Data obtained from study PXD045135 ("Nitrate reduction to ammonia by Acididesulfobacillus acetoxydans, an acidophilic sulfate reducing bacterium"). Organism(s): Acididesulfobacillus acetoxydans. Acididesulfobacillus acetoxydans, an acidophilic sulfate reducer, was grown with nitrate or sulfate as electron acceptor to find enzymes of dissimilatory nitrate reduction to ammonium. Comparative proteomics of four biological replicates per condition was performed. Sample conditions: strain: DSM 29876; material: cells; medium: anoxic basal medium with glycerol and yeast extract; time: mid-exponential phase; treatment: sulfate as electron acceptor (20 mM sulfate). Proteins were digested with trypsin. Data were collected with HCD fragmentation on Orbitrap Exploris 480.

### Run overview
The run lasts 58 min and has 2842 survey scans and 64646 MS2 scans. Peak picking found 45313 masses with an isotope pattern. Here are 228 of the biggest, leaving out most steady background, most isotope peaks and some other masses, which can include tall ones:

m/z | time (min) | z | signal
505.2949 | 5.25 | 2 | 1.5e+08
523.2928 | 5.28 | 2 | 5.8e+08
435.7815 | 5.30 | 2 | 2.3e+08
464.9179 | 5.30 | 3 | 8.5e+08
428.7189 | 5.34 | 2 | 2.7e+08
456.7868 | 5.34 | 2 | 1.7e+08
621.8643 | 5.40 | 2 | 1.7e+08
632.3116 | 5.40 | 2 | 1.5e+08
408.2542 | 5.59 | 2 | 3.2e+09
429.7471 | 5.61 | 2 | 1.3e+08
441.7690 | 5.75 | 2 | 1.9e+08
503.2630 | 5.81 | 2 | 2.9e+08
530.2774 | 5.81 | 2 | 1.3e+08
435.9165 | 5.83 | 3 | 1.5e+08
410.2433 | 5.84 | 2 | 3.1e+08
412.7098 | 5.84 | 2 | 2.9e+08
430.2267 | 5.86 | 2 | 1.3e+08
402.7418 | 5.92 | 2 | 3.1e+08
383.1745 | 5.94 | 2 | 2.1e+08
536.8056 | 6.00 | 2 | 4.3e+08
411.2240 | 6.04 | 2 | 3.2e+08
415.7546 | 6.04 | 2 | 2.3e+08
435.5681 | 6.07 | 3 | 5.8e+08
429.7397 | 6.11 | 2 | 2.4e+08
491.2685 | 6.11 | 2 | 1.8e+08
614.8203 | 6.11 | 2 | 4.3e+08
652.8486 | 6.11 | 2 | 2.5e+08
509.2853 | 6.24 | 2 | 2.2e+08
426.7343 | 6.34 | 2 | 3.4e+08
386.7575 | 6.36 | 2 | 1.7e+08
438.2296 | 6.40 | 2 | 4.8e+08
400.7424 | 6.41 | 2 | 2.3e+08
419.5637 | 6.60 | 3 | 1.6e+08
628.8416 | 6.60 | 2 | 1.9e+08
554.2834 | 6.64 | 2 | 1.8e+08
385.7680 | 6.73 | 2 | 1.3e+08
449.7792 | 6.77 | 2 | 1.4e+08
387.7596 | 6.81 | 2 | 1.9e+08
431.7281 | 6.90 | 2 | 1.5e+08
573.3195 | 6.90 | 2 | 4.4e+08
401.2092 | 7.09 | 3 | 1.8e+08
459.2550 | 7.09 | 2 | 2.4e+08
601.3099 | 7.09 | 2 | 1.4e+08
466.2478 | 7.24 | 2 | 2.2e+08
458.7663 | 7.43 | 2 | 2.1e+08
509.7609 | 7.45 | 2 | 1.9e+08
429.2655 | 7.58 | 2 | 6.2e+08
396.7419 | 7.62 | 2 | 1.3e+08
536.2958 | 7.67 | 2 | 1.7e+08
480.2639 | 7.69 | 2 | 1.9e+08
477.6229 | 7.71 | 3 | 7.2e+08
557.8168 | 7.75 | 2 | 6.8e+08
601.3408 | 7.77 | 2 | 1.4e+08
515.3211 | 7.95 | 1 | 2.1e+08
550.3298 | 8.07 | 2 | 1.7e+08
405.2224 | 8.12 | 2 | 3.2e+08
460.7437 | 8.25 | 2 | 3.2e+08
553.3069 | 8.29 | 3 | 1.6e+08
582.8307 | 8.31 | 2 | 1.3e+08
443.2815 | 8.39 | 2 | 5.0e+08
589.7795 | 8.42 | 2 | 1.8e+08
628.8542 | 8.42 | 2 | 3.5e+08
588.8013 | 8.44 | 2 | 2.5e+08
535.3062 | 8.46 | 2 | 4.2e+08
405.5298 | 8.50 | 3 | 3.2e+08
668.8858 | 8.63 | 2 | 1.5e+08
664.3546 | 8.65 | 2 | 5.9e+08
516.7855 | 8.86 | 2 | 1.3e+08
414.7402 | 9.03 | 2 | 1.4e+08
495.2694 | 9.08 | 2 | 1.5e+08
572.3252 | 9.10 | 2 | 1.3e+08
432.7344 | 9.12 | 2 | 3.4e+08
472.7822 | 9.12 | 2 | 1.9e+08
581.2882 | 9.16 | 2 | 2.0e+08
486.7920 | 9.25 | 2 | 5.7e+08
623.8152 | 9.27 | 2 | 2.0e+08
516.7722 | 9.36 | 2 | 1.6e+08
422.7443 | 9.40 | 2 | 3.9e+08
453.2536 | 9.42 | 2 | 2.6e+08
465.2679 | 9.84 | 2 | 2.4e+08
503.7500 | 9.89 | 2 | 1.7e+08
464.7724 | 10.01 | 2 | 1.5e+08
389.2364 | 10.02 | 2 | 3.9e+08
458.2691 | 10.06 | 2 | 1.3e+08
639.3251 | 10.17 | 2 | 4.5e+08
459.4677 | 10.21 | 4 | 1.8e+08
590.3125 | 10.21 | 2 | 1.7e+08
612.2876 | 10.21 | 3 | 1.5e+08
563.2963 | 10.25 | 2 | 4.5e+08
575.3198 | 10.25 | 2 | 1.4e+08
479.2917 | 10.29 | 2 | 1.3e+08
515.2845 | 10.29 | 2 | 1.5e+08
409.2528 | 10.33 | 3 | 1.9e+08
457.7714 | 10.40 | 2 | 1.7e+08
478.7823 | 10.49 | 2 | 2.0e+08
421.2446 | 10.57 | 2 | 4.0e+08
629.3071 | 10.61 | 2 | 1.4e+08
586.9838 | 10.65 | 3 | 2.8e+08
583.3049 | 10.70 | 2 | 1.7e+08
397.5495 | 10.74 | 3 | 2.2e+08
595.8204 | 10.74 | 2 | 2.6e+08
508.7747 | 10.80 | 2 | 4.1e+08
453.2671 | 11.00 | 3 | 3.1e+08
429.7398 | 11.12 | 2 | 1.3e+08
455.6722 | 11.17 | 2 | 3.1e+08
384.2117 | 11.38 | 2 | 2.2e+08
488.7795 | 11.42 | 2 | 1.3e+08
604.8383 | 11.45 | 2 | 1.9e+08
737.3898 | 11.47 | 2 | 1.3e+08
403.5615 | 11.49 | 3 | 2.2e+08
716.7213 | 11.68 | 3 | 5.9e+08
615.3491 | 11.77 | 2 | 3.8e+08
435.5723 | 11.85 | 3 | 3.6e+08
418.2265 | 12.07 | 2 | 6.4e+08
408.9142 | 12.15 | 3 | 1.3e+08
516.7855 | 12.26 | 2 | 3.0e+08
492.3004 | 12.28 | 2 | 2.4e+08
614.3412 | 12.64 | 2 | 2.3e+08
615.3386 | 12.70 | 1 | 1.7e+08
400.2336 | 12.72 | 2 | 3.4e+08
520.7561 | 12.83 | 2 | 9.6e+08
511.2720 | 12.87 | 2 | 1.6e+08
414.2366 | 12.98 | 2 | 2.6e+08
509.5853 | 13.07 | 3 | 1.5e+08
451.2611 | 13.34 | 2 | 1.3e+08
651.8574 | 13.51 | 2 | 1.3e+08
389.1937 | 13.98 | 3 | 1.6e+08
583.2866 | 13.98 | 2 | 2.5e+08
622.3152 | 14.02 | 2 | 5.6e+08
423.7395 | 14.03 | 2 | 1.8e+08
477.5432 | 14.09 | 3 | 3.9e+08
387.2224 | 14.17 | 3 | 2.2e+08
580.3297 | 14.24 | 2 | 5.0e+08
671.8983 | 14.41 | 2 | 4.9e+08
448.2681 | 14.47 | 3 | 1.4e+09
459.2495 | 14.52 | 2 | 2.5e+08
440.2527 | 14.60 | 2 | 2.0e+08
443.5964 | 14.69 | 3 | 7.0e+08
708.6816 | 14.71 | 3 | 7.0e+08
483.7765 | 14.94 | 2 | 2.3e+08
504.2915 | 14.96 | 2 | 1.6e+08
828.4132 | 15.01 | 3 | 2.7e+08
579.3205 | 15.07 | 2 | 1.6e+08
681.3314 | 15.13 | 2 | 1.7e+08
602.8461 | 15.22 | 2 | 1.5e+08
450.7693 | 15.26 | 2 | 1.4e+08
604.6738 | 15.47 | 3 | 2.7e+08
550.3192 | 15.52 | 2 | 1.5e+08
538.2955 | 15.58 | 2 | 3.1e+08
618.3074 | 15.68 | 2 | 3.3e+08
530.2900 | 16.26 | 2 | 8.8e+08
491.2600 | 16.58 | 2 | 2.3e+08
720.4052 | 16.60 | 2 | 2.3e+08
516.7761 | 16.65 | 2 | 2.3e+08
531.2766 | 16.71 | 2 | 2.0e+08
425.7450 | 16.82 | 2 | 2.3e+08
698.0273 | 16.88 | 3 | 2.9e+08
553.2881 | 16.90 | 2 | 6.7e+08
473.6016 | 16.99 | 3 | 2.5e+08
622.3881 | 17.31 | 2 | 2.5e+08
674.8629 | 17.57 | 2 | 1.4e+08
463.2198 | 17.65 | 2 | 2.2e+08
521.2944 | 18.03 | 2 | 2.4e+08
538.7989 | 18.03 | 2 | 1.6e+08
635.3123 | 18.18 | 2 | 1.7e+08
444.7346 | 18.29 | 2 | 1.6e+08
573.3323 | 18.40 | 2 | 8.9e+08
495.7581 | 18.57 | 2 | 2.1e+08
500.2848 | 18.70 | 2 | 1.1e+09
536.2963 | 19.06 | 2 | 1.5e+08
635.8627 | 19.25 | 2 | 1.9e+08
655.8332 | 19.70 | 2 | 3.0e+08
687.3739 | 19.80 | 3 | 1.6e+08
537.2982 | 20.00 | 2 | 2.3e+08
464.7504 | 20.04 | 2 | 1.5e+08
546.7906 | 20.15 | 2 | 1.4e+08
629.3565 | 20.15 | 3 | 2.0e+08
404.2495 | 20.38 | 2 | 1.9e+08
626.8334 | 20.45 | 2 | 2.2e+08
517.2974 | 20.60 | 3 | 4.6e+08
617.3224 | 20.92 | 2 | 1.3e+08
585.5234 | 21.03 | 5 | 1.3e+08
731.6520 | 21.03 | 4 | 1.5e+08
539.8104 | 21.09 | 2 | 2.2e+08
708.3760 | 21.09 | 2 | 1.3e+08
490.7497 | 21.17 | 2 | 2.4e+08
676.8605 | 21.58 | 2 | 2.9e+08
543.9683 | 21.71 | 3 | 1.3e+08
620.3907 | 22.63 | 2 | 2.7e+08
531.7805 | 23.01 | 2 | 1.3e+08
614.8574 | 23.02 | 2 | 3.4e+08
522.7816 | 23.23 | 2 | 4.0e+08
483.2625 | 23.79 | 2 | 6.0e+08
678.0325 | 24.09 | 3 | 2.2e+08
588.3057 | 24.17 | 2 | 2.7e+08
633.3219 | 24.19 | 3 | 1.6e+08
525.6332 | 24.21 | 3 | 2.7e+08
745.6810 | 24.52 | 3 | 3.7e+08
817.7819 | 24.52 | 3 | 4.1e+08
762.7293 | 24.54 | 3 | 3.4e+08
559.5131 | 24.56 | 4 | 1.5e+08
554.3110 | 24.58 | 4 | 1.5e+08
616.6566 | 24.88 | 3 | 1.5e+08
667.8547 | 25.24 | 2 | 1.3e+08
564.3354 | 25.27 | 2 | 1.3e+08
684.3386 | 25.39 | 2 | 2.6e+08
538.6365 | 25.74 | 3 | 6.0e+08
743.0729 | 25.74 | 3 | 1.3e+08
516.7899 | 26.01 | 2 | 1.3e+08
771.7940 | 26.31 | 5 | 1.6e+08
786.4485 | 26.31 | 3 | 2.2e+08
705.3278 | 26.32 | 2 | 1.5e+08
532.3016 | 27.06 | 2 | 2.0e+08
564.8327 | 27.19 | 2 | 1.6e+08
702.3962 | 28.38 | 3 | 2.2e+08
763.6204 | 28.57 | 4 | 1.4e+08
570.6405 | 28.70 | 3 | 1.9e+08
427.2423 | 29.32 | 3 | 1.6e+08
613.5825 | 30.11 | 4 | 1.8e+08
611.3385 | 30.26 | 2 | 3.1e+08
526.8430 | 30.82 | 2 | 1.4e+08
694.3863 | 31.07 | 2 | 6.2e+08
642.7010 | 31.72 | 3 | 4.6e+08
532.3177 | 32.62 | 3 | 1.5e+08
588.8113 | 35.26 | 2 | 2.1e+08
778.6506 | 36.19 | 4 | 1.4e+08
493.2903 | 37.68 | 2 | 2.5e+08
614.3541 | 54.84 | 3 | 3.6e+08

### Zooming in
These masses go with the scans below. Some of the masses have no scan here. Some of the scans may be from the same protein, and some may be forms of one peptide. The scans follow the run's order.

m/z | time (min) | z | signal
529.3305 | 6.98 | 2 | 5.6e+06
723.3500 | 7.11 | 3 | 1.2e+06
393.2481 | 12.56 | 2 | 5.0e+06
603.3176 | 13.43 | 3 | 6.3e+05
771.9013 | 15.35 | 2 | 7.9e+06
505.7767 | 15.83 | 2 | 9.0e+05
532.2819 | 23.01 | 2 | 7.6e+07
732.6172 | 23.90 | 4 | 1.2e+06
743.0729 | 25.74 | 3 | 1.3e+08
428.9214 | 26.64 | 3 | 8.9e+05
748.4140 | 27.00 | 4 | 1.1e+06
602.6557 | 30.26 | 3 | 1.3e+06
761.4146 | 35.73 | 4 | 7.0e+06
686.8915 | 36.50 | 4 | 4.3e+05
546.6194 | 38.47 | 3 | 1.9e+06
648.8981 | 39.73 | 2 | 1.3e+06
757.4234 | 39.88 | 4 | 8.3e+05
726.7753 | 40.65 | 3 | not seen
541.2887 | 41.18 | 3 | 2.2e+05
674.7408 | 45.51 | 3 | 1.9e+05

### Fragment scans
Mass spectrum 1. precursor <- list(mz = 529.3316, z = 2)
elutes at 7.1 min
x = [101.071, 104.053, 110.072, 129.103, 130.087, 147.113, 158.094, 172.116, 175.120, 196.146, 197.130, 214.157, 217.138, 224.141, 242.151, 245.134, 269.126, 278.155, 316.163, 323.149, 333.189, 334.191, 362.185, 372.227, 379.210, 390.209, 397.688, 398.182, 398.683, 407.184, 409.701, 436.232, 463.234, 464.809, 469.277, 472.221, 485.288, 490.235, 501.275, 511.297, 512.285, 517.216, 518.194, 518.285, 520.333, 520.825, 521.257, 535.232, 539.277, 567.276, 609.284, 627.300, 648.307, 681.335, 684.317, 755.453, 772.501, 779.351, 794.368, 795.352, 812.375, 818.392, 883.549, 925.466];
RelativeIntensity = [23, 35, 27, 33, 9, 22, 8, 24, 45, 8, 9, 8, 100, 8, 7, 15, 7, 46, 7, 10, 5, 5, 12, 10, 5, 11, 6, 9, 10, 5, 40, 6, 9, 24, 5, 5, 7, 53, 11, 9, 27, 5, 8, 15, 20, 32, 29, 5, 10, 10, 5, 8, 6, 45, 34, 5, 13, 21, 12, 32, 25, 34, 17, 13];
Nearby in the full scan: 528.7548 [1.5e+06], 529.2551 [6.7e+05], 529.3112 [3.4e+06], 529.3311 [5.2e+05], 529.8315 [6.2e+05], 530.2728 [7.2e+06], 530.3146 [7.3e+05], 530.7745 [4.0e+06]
Best candidate: ERVISGLKR
How sure: 90%
Other contenders: none close
Ions assigned: y1 (175.120) | p-NH3++ (520.825) | y8++ (464.809) | p-H2O++ (520.333) | b8 (883.549) | y7 (772.501) | y1-NH3 (158.094) | b2-NH3 (269.126) | b7 (755.453)

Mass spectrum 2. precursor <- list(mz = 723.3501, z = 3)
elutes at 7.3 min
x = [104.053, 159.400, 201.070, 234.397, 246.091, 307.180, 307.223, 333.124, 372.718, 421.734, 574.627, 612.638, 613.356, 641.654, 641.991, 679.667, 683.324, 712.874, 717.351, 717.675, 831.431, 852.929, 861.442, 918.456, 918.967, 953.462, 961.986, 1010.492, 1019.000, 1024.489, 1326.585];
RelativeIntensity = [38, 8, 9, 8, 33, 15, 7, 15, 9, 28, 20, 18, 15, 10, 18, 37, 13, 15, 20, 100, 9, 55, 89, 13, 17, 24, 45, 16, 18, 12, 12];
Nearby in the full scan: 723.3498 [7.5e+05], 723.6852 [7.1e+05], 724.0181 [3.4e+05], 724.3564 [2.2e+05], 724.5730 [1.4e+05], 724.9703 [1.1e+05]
Best candidate: MNSNPAEERPAESAAPGRQR
How sure: 90%
Other contenders: none close
Ions assigned: p-NH3+++ (717.675) | y16++ (861.442) | y16-NH3++ (852.929) | y18++ (961.986) | immonium M (104.053) | y19+++ (679.667) | b2 (246.091) | y8++ (421.734) | y18-NH3++ (953.462) | p-H2O+++ (717.351) | y19++ (1019.000) | y18+++ M+1 (641.991) | y19-NH3++ (1010.492) | y13++ (712.874) | y5 (613.356) | y5++ (307.180) | b3 (333.124) | y17++ (918.456) | b12 (1326.585) | y18+++ (641.654)

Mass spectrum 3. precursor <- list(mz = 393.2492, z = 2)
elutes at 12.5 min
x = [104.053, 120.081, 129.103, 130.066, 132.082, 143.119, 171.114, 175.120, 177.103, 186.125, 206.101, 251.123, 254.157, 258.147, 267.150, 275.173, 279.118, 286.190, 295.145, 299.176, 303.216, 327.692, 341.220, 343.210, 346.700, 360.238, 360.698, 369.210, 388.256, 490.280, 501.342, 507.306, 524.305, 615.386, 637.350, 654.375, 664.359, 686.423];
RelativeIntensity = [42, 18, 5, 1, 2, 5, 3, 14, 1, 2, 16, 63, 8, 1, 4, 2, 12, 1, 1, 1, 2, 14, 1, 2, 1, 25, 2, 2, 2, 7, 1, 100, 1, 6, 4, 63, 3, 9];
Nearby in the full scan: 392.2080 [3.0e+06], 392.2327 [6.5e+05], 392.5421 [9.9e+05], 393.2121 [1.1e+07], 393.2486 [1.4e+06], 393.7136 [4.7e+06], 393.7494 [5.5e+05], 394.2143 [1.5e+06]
Best candidate: VANLLQK
How sure: 90%
Other contenders: none close
Ions assigned: y6 (686.423) | y5 (615.386) | a2 (143.119) | y1-H2O (129.103) | b2 (171.114) | y3 (388.256) | y2 (275.173) | y4 (501.342) | y2-NH3 (258.147)

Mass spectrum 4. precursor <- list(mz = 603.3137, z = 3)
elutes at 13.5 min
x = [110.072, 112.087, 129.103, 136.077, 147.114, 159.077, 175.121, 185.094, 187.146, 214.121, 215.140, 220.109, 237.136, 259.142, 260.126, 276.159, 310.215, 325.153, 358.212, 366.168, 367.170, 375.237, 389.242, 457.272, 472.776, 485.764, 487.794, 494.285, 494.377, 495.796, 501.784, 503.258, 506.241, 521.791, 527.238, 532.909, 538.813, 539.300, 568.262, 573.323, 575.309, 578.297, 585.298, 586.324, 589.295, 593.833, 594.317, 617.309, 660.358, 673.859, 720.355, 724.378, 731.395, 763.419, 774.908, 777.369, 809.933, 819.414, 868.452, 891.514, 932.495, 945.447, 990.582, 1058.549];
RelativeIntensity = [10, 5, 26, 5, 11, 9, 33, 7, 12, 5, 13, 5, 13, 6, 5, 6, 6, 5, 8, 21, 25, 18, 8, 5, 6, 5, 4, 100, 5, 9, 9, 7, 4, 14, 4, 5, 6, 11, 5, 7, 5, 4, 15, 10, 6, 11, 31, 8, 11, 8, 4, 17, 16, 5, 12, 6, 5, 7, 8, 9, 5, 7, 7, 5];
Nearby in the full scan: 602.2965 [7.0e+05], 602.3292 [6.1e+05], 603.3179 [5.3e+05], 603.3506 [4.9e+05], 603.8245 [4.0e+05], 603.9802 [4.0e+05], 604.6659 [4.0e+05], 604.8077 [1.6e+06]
Best candidate: TGTTTIIDHHASPMAVR
How sure: 99%
Other contenders: none close
Ions assigned: y1 (175.121) | y13++ (724.378) | y7 (731.395) | y14++ (774.908) | y6 (660.358) | immonium H (110.072) | b2 (159.077) | y12++ (673.859) | y8 (868.452) | y11++ (617.309) | y9++ (503.258) | y5 (573.323) | b3 (260.126) | immonium R-NH3 (112.087) | b6 (575.309)

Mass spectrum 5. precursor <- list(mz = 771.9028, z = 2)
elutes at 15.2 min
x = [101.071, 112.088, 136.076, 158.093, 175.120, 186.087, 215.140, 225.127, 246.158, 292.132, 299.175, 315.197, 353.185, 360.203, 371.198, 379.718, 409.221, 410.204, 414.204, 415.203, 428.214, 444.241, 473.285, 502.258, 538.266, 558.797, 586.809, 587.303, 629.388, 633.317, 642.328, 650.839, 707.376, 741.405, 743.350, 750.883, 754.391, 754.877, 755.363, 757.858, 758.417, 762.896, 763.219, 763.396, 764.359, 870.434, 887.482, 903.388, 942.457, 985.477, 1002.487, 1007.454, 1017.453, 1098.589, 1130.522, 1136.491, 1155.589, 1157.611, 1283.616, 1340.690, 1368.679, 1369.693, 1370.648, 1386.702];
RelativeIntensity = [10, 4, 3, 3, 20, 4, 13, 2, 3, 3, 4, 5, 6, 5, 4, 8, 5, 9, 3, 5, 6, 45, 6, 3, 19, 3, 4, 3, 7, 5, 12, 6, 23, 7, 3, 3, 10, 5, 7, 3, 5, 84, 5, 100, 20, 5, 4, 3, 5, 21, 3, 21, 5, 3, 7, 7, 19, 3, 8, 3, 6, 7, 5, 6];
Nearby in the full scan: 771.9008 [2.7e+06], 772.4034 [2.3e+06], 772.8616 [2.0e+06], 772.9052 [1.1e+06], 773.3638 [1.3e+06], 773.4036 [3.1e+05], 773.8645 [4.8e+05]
Best candidate: ELQGIDEERINAR
How sure: 99%
Other contenders: none close
Ions assigned: p-NH3++ (763.396) | p-H2O++ (762.896) | y7++ (444.241) | y12++ (707.376) | y8-NH3 (985.477) | y1 (175.120) | y10-NH3 (1155.589) | a2 (215.140) | y11-NH3++ (642.328) | immonium Q (101.071) | b4-H2O (410.204) | y6++ (379.718) | y11-NH3 (1283.616) | b12 M+1 (1369.693) | y5 (629.388) | y6-NH3 (741.405) | y4 (473.285) | b3-H2O (353.185) | y11++ (650.839) | b12 (1368.679) | b4 (428.214) | y3 (360.203) | y6 (758.417) | y7-NH3 (870.434) | y7 (887.482) | y10++ (586.809) | immonium R-NH3 (112.088) | b3 (371.198) | int(LQG) (299.175) | int(QG) (186.087) | y2 (246.158) | y8 (1002.487) | y1-NH3 (158.093) | a12 (1340.690) | b2-H2O (225.127)

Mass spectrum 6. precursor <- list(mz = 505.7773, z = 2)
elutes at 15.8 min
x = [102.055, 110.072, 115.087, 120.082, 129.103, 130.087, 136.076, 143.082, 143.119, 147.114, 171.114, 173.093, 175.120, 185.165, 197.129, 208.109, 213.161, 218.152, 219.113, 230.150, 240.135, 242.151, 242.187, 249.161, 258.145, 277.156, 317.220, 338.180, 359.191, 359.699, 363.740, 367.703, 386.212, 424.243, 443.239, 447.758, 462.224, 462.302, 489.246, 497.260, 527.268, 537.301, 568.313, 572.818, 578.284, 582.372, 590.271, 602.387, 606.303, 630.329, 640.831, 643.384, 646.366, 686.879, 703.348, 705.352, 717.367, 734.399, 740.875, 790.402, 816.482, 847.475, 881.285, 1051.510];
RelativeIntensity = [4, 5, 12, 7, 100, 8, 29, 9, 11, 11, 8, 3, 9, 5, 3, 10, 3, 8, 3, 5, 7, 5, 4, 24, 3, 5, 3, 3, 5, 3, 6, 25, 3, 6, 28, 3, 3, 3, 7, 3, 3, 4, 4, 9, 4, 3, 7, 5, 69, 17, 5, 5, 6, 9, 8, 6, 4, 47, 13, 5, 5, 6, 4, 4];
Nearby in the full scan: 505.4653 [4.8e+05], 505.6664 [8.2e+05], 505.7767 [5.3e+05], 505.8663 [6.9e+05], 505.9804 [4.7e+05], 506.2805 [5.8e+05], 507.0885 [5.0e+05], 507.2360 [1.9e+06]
Best candidate: YLKYGPNR
How sure: 99%
Other contenders: none close
Ions assigned: y5 (606.303) | y6 (734.399) | immonium Y (136.076) | y4 (443.239) | y6++ (367.703) | a2 (249.161) | y1 (175.120) | y7++ (424.243) | y7 (847.475) | b6-NH3 (705.352) | b2 (277.156) | y6-NH3++ (359.191) | b4 (568.313) | int(LK) (242.187) | y6-NH3 (717.367) | p-NH3++ (497.260) | y3 (386.212)

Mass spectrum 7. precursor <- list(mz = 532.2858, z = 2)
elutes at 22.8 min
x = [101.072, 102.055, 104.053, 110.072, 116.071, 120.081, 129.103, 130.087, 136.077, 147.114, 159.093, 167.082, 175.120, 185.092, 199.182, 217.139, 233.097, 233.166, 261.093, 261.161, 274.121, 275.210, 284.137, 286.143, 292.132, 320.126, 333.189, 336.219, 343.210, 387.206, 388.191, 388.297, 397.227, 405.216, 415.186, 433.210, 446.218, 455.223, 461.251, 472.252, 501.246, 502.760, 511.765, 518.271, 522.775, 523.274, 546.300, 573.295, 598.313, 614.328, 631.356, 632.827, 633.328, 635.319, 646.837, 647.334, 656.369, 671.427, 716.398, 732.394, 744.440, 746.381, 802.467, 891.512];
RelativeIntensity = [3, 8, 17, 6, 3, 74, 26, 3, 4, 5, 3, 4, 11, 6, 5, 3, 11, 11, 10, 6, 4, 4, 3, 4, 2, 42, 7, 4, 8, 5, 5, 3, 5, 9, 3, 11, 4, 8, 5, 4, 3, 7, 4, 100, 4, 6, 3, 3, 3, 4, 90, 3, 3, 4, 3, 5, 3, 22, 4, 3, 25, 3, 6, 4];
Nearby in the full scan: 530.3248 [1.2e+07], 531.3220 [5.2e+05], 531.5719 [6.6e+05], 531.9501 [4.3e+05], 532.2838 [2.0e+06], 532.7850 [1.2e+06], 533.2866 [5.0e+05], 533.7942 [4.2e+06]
Best candidate: GDFLLGQGTR
How sure: 99%
Other contenders: none close
Ions assigned: y5 (518.271) | y6 (631.356) | immonium F (120.081) | b3 (320.126) | y7 (744.440) | y1 (175.120) | int(FL-CO) (233.166) | b4 (433.210) | a4 (405.216) | y3 (333.189) | int(FL) (261.161) | p-H2O++ (523.274) | y4 (461.251) | y8 (891.512) | y6-NH3 (614.328) | immonium Q (101.072) | y5-NH3 (501.246) | b5 (546.300) | a3 (292.132)

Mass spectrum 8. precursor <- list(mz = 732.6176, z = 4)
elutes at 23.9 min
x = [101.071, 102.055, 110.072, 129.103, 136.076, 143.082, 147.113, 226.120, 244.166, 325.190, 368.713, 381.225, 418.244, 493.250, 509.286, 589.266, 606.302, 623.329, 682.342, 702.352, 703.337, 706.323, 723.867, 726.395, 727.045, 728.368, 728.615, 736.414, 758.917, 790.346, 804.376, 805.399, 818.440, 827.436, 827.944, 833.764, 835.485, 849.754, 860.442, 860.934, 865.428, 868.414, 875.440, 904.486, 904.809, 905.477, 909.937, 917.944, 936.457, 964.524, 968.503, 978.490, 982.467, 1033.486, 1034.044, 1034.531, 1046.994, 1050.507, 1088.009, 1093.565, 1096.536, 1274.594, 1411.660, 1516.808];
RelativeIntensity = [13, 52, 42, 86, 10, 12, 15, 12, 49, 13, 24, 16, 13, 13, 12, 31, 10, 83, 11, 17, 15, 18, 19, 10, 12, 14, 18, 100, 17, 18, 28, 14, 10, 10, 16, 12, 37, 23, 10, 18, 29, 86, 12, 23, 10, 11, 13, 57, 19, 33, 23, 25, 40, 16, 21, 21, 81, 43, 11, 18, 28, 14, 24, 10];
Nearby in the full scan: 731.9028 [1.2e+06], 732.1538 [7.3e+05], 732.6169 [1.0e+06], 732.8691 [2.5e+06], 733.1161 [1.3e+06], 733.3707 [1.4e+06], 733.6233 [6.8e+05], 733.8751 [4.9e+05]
Best candidate: KDDMVNSAGENIHPVQVEEVLNQHPK
How sure: 99%
Other contenders: none close
Ions assigned: y6 (736.414) | b16++ (868.414) | y1-H2O (129.103) | y5 (623.329) | b19++ (1046.994) | b17++ (917.944) | immonium E (102.055) | y2 (244.166) | immonium H (110.072) | b18++ (982.467) | y7 (835.485) | y8 (964.524) | b5 (589.266) | b20++ (1096.536) | b15++ (804.376) | y6++ (368.713) | b23+++ (849.754) | y18++ (1034.044) | p-NH3++++ M+1 (728.615) | y9 (1093.565) | b13++ (706.323) | b7 (790.346) | y13++ (758.917) | y3 (381.225) | y14++ M+1 (827.944) | y1 (147.113) | p-NH3++++ (728.368) | int(PVQ) (325.190) | immonium Q (101.071) | int(LNQH) (493.250) | y7++ (418.244) | y4 (509.286) | b2-H2O (226.120) | b20-NH3++ (1088.009) | int(PVQVEE) (682.342) | y13 (1516.808) | y7-NH3 (818.440) | y5-NH3 (606.302) | y14++ (827.436)

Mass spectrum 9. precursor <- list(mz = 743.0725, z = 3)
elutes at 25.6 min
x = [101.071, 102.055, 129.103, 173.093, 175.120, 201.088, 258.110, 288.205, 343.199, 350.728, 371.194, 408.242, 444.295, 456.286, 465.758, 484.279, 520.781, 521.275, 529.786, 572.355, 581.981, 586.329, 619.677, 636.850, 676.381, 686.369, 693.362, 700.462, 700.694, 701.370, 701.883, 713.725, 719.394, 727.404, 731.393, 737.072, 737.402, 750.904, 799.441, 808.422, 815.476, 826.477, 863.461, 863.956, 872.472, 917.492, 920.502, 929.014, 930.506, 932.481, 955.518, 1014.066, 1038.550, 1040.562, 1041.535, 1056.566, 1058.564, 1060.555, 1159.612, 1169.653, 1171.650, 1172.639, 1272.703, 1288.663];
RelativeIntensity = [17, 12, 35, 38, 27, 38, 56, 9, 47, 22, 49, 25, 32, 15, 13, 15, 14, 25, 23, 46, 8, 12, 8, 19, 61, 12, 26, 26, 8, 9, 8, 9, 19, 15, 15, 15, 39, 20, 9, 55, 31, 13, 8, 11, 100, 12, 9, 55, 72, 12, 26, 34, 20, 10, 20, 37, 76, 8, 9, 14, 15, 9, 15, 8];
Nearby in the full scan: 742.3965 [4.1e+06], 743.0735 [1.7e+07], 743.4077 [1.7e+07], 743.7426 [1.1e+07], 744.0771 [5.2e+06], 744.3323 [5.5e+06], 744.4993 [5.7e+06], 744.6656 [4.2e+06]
Best candidate: AEGLIKDVETIQDDKQGVIR
How sure: 99%
Other contenders: none close
Ions assigned: y15++ (872.472) | y9 (1058.564) | y8 (930.506) | y18+++ (676.381) | b3 (258.110) | y16++ (929.014) | y14++ (808.422) | b4 (371.194) | a4 (343.199) | y5 (572.355) | p-NH3+++ (737.402) | a2 (173.093) | b2 (201.088) | b10 (1056.566) | y18++ (1014.066) | y4 (444.295) | y7 (815.476) | y1 (175.120) | b9 (955.518) | y9-NH3++ (521.275) | y7++ (408.242) | y9++ (529.786) | y6++ (350.728) | y13++ (750.904) | y9-NH3 (1041.535) | b10-H2O (1038.550) | y11++ (636.850) | y19+++ (719.394) | immonium Q (101.071) | a5 (456.286) | b5 (484.279) | y10 (1171.650) | b7 (727.404) | p-H2O+++ (737.072) | y11 (1272.703) | y9-H2O++ (520.781) | b11 (1169.653) | b8 (826.477) | y8++ (465.758) | y10++ (586.329) | immonium E (102.055) | y15-NH3++ (863.956) | y9-H2O (1040.562) | y2 (288.205) | y16-NH3++ (920.502) | y12++ (701.370) | y15-H2O++ (863.461)

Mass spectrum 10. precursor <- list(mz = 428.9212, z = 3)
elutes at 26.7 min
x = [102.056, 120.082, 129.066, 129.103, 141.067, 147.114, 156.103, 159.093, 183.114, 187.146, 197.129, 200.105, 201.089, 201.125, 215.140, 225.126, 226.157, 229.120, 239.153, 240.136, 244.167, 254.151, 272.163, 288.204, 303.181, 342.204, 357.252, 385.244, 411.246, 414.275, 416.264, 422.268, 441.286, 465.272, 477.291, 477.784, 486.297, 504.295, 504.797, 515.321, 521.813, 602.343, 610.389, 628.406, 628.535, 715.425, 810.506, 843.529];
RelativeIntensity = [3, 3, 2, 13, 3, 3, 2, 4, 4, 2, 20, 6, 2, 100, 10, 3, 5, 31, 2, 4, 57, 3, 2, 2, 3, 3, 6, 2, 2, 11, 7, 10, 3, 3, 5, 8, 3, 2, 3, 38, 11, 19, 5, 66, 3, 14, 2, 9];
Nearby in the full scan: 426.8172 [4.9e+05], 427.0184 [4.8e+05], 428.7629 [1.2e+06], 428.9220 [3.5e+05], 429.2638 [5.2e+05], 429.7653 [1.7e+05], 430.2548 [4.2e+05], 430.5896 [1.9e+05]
Best candidate: ELAQKLWQRI
How sure: 99%
Other contenders: none close
Ions assigned: y4 (602.343) | y5 (715.425) | y8++ (521.813) | a2 (215.140) | y6++ (422.268) | y6 (843.529) | y7-NH3++ (477.784) | y3 (416.264) | immonium W (159.093) | b6++ (342.204) | b2-H2O (225.126) | a1 (102.056) | y7++ (486.297) | int(LAQK) (441.286) | y2 (288.204)
Probable second peptide in the scan: DLLTGLPK (2+), giving y1 (147.114) | b2 (229.120) | y2 (244.167) | y3 (357.252) | y4 (414.275) | y5 (515.321) | y6 (628.406)

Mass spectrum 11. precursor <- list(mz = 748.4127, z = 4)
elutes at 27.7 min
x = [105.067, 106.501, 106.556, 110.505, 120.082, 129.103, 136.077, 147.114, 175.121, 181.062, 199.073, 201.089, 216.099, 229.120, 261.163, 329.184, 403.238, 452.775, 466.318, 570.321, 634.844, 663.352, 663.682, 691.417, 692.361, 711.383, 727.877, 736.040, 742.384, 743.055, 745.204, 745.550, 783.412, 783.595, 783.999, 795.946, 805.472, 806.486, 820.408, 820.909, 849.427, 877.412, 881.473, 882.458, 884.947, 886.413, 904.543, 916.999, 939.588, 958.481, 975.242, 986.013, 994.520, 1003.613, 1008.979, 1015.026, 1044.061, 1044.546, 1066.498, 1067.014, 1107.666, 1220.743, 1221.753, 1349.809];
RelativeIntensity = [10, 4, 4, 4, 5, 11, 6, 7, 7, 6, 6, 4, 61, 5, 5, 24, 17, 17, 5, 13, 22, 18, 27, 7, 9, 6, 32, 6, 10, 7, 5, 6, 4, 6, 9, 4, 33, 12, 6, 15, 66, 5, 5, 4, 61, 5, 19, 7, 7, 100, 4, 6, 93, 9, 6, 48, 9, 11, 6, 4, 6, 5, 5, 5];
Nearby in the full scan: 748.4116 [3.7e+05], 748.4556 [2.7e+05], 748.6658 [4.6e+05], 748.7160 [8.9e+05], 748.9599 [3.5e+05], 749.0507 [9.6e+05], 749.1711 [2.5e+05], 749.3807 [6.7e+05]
Best candidate: RPVLPGANVVPEGDELKRGDFLLGQGTR
How sure: 90%
Other contenders: none close
Ions assigned: y18++ (994.520) | b8 (805.472) | y18+++ M+1 (663.682) | b9 (904.543) | y18+++ (663.352) | b9++ (452.775) | b8++ (403.238) | b10 (1003.613) | y19++ (1044.061) | y1 (175.121) | y18-NH3++ (986.013) | b4 (466.318) | immonium F (120.082) | y16++ (881.473)

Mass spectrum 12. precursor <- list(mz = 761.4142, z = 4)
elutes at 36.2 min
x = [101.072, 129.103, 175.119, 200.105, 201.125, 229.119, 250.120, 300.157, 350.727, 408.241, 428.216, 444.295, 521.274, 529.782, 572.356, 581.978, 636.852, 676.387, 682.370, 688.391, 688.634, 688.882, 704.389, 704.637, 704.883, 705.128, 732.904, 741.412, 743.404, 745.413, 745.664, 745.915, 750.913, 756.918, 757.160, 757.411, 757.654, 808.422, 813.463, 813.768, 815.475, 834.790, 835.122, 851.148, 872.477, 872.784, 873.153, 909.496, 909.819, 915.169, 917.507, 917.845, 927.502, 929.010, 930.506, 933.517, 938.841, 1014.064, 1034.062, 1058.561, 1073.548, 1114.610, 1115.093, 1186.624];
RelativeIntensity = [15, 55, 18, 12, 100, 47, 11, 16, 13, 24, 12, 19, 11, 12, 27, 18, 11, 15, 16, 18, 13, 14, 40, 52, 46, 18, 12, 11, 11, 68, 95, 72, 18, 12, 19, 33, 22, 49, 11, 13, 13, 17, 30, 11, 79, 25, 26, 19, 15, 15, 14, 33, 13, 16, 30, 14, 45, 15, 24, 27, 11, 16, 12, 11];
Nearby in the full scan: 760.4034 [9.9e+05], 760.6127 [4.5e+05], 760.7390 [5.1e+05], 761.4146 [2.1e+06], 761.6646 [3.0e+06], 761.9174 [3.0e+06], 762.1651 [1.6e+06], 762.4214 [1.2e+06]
Against scan 9, the neutral mass is about 815.43 Da heavier. Shared peaks include scan 9's y9++, y11++, y13++, y14++, y15++, y16++, y18++ and y18+++. Shifted by that mass: scan 9's b3 to 1073.548 (b10 here), b4 to 1186.624 (b11 here).
Best candidate: DIAQLM[Oxidation]KAEGLIKDVETIQDDKQGVIR
How sure: 99%
Other contenders: none close
Ions assigned: a2 (201.125) | p-CH4SO++++ M+1 (745.664) | y15++ (872.477) | p-CH4SO++++ M+2 (745.915) | p-CH4SO++++ (745.413) | y25++++ M+1 (704.637) | y14++ (808.422) | b2 (229.119) | y25++++ M+2 (704.883) | y25+++ (938.841) | y25++++ (704.389) | p-NH3++++ M+1 (757.411) | y8 (930.506) | y22+++ M+1 (835.122) | y9 (1058.561) | y5 (572.356) | y7++ (408.241) | y4 (444.295) | p-NH3++++ (757.160) | y1 (175.119) | y25++++ M+3 (705.128) | y15+++ (581.978) | y13++ (750.913) | y22+++ (834.790) | y16++ (929.010) | b3 (300.157) | immonium Q (101.072) | y18+++ (676.387) | y24+++ (915.169) | y18++ (1014.064) | b17-H2O++ (927.502) | y7 (815.475) | y6++ (350.727) | int(AQ) (200.105) | b4 (428.216) | y9++ (529.782) | p-H2O++++ (756.918) | b20+++ (743.404) | y9-NH3++ (521.274) | y11++ (636.852) | b10 (1073.548) | b11 (1186.624)

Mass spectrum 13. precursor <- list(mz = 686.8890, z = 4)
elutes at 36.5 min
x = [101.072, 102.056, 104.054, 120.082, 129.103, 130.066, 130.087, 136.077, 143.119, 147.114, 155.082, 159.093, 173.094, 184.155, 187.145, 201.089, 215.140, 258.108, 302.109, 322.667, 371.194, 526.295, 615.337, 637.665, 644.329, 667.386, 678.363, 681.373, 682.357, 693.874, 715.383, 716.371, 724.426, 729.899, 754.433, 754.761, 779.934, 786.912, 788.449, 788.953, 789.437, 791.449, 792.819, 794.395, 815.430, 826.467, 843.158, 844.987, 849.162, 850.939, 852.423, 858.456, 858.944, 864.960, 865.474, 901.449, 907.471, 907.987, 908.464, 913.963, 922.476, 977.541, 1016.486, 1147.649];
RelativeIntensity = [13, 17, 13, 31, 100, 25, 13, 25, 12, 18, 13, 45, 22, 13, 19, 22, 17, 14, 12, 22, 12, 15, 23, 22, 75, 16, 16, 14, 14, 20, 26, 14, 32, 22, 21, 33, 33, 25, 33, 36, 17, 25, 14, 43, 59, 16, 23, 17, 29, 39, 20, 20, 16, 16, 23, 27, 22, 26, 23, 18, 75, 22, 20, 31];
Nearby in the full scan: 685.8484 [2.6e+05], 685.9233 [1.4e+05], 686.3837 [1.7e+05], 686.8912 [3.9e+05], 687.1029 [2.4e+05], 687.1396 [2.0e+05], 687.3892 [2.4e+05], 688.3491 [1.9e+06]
Relative to scan 9, the neutral mass is about 517.33 Da heavier. The peaks in common include scan 9's b2, b3, b4 and b8. Moved by the same mass, divided by the ion's charge: scan 9's y8++ to 724.426 (y12++ here), y9++ to 788.449 (y13++ here), y10++ to 844.987 (y14++ here).
Best candidate: AEGLIKDVETIQDDKQGVIRLYLK
How sure: 90%
Other contenders: none close
Ions assigned: y1-H2O (129.103) | y13++ M+1 (788.953) | y19+++ M+1 (754.761) | y13++ (788.449) | y13-NH3++ (779.934) | y12++ (724.426) | immonium Y (136.077) | b2 (201.089) | a2 (173.094) | y19+++ (754.433) | y1 (147.114) | y14++ (844.987) | immonium E (102.056) | b8 (826.467) | b3 (258.108) | y1-NH3 (130.087) | immonium Q (101.072) | b4 (371.194)

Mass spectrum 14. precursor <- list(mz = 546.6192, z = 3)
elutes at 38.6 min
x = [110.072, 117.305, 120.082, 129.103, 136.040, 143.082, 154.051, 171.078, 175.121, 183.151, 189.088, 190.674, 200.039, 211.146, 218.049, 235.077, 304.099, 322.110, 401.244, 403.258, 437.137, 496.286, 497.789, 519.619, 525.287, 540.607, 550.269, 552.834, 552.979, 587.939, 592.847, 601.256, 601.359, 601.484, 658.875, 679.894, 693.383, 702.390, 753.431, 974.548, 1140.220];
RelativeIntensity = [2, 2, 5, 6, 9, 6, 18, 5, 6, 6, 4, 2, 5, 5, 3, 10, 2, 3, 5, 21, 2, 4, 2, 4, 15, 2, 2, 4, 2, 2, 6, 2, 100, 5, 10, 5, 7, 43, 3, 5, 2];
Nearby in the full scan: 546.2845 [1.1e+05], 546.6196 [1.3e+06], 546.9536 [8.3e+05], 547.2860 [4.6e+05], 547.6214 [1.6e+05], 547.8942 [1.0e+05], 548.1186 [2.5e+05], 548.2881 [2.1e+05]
Best candidate: SM[Oxidation]SDPIADFLTRIR
How sure: 99%
Other contenders: none close
Ions assigned: y10++ (601.359) | y12++ (702.390) | y6++ (403.258) | p-CH4SO+++ (525.287) | b2 (235.077) | y11++ (658.875) | y12-H2O++ (693.383) | y10-NH3++ (592.847) | int(PI-CO) (183.151) | y1 (175.121) | b2-CH4SO (171.078) | y8-NH3 (974.548) | immonium F (120.082) | int(PI) (211.146) | y8++ (496.286) | y9++ (552.834) | b3 (322.110) | b3-H2O (304.099) | b4 (437.137)

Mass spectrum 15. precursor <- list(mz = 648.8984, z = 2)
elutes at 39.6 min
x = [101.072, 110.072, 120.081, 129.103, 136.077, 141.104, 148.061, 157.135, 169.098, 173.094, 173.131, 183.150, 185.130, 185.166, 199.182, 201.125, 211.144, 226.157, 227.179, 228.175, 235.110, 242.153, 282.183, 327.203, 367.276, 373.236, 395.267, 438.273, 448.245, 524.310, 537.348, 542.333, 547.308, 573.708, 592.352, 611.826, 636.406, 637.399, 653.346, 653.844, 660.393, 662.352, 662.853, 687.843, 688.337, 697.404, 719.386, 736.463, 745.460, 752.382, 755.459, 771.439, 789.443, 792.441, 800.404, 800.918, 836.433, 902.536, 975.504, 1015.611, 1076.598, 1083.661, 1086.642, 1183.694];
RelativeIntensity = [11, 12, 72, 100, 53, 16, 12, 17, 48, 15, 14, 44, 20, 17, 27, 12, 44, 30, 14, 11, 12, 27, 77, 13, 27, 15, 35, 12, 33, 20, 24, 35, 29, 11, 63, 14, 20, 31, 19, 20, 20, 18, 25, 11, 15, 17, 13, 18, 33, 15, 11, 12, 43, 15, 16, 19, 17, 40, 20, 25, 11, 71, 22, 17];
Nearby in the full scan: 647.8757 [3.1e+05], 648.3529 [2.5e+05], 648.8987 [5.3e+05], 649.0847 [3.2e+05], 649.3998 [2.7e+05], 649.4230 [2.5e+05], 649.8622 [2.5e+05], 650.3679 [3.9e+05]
Best candidate: IPALLELVKTAE
How sure: 99%
Other contenders: none close
Ions assigned: b3 (282.183) | y11++ (592.352) | b2 (211.144) | a2 (183.150) | y7 (789.443) | y8 (902.536) | b4 (395.267) | y4 (448.245) | b6 (637.399) | y5 (547.308) | y9 (1015.611) | y10 (1086.642) | y6 (660.393) | int(PALLE) (524.310) | y11 (1183.694) | y7-H2O (771.439) | y1 (148.061)

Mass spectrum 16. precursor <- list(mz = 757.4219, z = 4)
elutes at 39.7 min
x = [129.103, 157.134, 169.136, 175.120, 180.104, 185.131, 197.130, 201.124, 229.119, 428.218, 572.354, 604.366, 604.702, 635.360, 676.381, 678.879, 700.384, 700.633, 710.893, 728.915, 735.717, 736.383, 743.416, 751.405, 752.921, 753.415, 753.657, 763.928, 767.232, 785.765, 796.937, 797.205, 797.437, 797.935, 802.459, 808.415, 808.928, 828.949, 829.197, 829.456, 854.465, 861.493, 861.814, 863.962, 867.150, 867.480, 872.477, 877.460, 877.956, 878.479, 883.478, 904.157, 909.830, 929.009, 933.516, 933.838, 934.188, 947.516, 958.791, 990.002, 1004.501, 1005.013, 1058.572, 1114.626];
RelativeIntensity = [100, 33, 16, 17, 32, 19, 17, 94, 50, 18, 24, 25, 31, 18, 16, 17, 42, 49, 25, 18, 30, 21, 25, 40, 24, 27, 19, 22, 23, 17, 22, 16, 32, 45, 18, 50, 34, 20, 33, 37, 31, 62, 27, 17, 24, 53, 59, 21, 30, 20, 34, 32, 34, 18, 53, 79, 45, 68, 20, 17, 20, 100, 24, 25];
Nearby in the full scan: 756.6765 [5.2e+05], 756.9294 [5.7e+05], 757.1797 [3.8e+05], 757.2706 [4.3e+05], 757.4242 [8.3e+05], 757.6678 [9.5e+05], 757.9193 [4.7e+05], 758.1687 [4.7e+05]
Against scan 12, the neutral mass is about 15.97 Da lighter. Shared peaks include scan 12's b4, y1, y5, y9, y14++, y15++, y16++ and y18+++. Shifted by that mass, divided by the ion's charge: scan 12's y22+++ to 829.456, y24+++ to 909.830, y25+++ to 933.516, y25++++ to 700.384.
Best candidate: DIAQLMKAEGLIKDVETIQDDKQGVIR
How sure: 90%
Other contenders: none close
Ions assigned: a2 (201.124) | y15++ (872.477) | y25+++ (933.516) | y23+++ M+1 (867.480) | b2 (229.119) | y14++ (808.415) | y25++++ M+1 (700.633) | y25++++ (700.384) | y22+++ (829.456) | y24+++ (909.830) | b8-NH3 (854.465) | b16++ (877.956) | p-H2O++++ (752.921) | y23+++ (867.150) | y9 (1058.572) | y5 (572.354) | b14++ (763.928) | b4 (428.218) | y16++ (929.009) | y1 (175.120) | y21+++ (785.765) | y15-NH3++ (863.962) | y18+++ (676.381)

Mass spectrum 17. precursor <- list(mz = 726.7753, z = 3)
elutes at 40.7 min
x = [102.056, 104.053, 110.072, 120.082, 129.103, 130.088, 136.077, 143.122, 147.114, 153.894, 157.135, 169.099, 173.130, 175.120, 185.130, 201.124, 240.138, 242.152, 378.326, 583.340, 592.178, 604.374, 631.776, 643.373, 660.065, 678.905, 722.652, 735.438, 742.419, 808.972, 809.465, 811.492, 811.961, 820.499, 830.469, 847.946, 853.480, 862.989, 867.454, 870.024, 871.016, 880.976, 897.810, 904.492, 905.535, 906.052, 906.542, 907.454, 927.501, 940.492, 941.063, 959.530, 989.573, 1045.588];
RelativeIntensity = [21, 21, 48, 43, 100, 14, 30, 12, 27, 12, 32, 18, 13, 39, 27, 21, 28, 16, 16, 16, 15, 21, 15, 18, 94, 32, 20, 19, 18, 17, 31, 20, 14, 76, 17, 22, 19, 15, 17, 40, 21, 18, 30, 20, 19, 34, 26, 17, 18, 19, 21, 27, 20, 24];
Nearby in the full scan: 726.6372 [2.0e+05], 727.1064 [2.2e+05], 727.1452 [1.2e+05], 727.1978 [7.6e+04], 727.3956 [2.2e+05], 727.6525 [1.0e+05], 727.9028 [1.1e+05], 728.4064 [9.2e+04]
Best candidate: LSPAAVGLLAAFGLDRVPVRR
How sure: 90%
Other contenders: none close
Ions assigned: y19+++ (660.065) | y15++ (820.499) | immonium F (120.082) | y16++ (870.024) | y1 (175.120) | y12++ (678.905) | b2 (201.124) | y18++ (941.063) | y15-H2O++ (811.492) | y19++ (989.573) | y13++ (735.438) | y17++ (905.535) | y11++ (643.373) | int(AAV) (242.152) | a2 (173.130)

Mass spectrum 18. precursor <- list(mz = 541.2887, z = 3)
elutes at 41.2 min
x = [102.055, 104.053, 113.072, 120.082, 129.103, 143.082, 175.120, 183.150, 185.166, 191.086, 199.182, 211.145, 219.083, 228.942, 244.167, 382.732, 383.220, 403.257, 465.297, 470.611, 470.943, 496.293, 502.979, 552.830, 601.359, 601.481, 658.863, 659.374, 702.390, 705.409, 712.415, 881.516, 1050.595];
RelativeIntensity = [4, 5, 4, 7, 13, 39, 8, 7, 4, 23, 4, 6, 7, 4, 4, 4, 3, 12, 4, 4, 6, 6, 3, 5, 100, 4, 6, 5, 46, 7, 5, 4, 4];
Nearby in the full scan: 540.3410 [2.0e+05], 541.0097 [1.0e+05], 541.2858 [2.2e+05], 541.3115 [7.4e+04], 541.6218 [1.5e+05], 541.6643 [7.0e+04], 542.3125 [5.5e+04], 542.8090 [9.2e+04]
Against scan 14, the neutral mass is about 15.99 Da lighter. The peaks in common include that scan's y1, y6++, y8++, y9++, y10++, y11++ and y12++. Moved by the same mass: that scan's b2 to 219.083.
Best candidate: SMSDPIADFLTRIR
How sure: 99%
Other contenders: none close
Ions assigned: y10++ (601.359) | y12++ (702.390) | a2 (191.086) | y6++ (403.257) | y1 (175.120) | immonium F (120.082) | int(PI-CO) (183.150) | b2 (219.083) | y8++ (496.293) | int(PI) (211.145) | y11++ (658.863) | immonium M (104.053) | y9++ (552.830)

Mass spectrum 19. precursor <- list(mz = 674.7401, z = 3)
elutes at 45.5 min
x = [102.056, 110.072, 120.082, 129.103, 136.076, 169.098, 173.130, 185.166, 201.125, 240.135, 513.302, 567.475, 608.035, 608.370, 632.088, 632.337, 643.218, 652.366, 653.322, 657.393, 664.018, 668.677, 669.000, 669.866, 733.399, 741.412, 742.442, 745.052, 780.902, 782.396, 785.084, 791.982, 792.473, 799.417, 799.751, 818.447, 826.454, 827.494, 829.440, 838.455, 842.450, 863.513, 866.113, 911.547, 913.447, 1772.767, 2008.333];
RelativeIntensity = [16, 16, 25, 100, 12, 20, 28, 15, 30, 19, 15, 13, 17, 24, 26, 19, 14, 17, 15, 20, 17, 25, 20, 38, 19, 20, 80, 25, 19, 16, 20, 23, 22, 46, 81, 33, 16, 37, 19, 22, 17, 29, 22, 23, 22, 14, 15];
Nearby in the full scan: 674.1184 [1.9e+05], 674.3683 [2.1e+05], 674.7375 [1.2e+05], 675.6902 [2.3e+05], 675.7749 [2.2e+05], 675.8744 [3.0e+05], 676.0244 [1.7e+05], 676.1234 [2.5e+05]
Compared with scan 17, the neutral mass is about 156.11 Da lighter. The peaks in common include that scan's b2. Moved by the same mass, divided by the ion's charge: scan 17's y13++ to 657.393 (y12++ here), y15++ to 742.442 (y14++ here), y16++ to 791.982 (y15++ here), y17++ to 827.494 (y16++ here), y19+++ to 608.035 (y18+++ here).
Best candidate: LSPAAVGLLAAFGLDRVPVR
How sure: 90%
Other contenders: none close
Ions assigned: y14++ (742.442) | y16++ (827.494) | b2 (201.125) | a2 (173.130) | immonium F (120.082) | y18+++ M+1 (608.370) | y15++ (791.982) | y8 (911.547) | y12++ (657.393) | int(PAA) (240.135) | y18+++ (608.035)

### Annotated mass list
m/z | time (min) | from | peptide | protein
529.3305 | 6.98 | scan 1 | ERVISGLKR | rpsH
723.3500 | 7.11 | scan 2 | MNSNPAEERPAESAAPGRQR | non-specific serine/threonine protein kinase (A0A8S0WHJ5)
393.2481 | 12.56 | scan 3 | VANLLQK | Amidohydrolase family (A0A8S0VYG4)
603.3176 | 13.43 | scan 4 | TGTTTIIDHHASPMAVR | Amidohydrolase family (A0A8S0VYG4)
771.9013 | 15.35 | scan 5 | ELQGIDEERINAR | Amidohydrolase family (A0A8S0VYG4)
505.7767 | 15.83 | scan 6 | YLKYGPNR | rpsH
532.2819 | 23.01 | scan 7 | GDFLLGQGTR | Molybdopterin molybdenumtransferase (A0A8S0X148)
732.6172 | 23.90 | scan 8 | KDDMVNSAGENIHPVQVEEVLNQHPK | AMP-dependent synthetase/ligase (A0A8S0W8Q8)
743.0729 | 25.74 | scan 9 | AEGLIKDVETIQDDKQGVIR | rpsH
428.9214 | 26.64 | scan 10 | ELAQKLWQRI | Amidohydrolase family (A0A8S0VYG4)
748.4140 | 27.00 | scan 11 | RPVLPGANVVPEGDELKRGDFLLGQGTR | Molybdopterin molybdenumtransferase (A0A8S0X148)
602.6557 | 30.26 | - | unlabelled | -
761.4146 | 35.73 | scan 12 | DIAQLM[Oxidation]KAEGLIKDVETIQDDKQGVIR | rpsH
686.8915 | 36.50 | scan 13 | AEGLIKDVETIQDDKQGVIRLYLK | rpsH
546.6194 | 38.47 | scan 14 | SM[Oxidation]SDPIADFLTRIR | rpsH
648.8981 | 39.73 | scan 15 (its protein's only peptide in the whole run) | IPALLELVKTAE | Na+/solute symporter (A0A8S0XYG3) (rests on one peptide)
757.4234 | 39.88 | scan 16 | DIAQLMKAEGLIKDVETIQDDKQGVIR | rpsH
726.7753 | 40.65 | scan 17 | LSPAAVGLLAAFGLDRVPVRR | Molybdopterin molybdenumtransferase (A0A8S0X148)
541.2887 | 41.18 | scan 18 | SMSDPIADFLTRIR | rpsH
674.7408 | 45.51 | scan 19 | LSPAAVGLLAAFGLDRVPVR | Molybdopterin molybdenumtransferase (A0A8S0X148)

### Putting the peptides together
- Scans 1, 6, 9, 12, 13, 14, 16 and 18: 6 peptides of Small ribosomal subunit protein uS8 (rpsH, A0A8S0Y202). These scans cover residues 2-15 and 35-79 of its 132 residues.
- Scans 3, 4, 5 and 10: 4 peptides of Amidohydrolase family (DEACI_0295, A0A8S0VYG4). These scans cover residues 120-136, 324-330, 418-430 and 433-442 of its 442 residues.
- Scans 7, 11, 17 and 19: 4 peptides of Molybdopterin molybdenumtransferase (DEACI_0233, A0A8S0X148). These scans cover residues 125-173 of its 404 residues.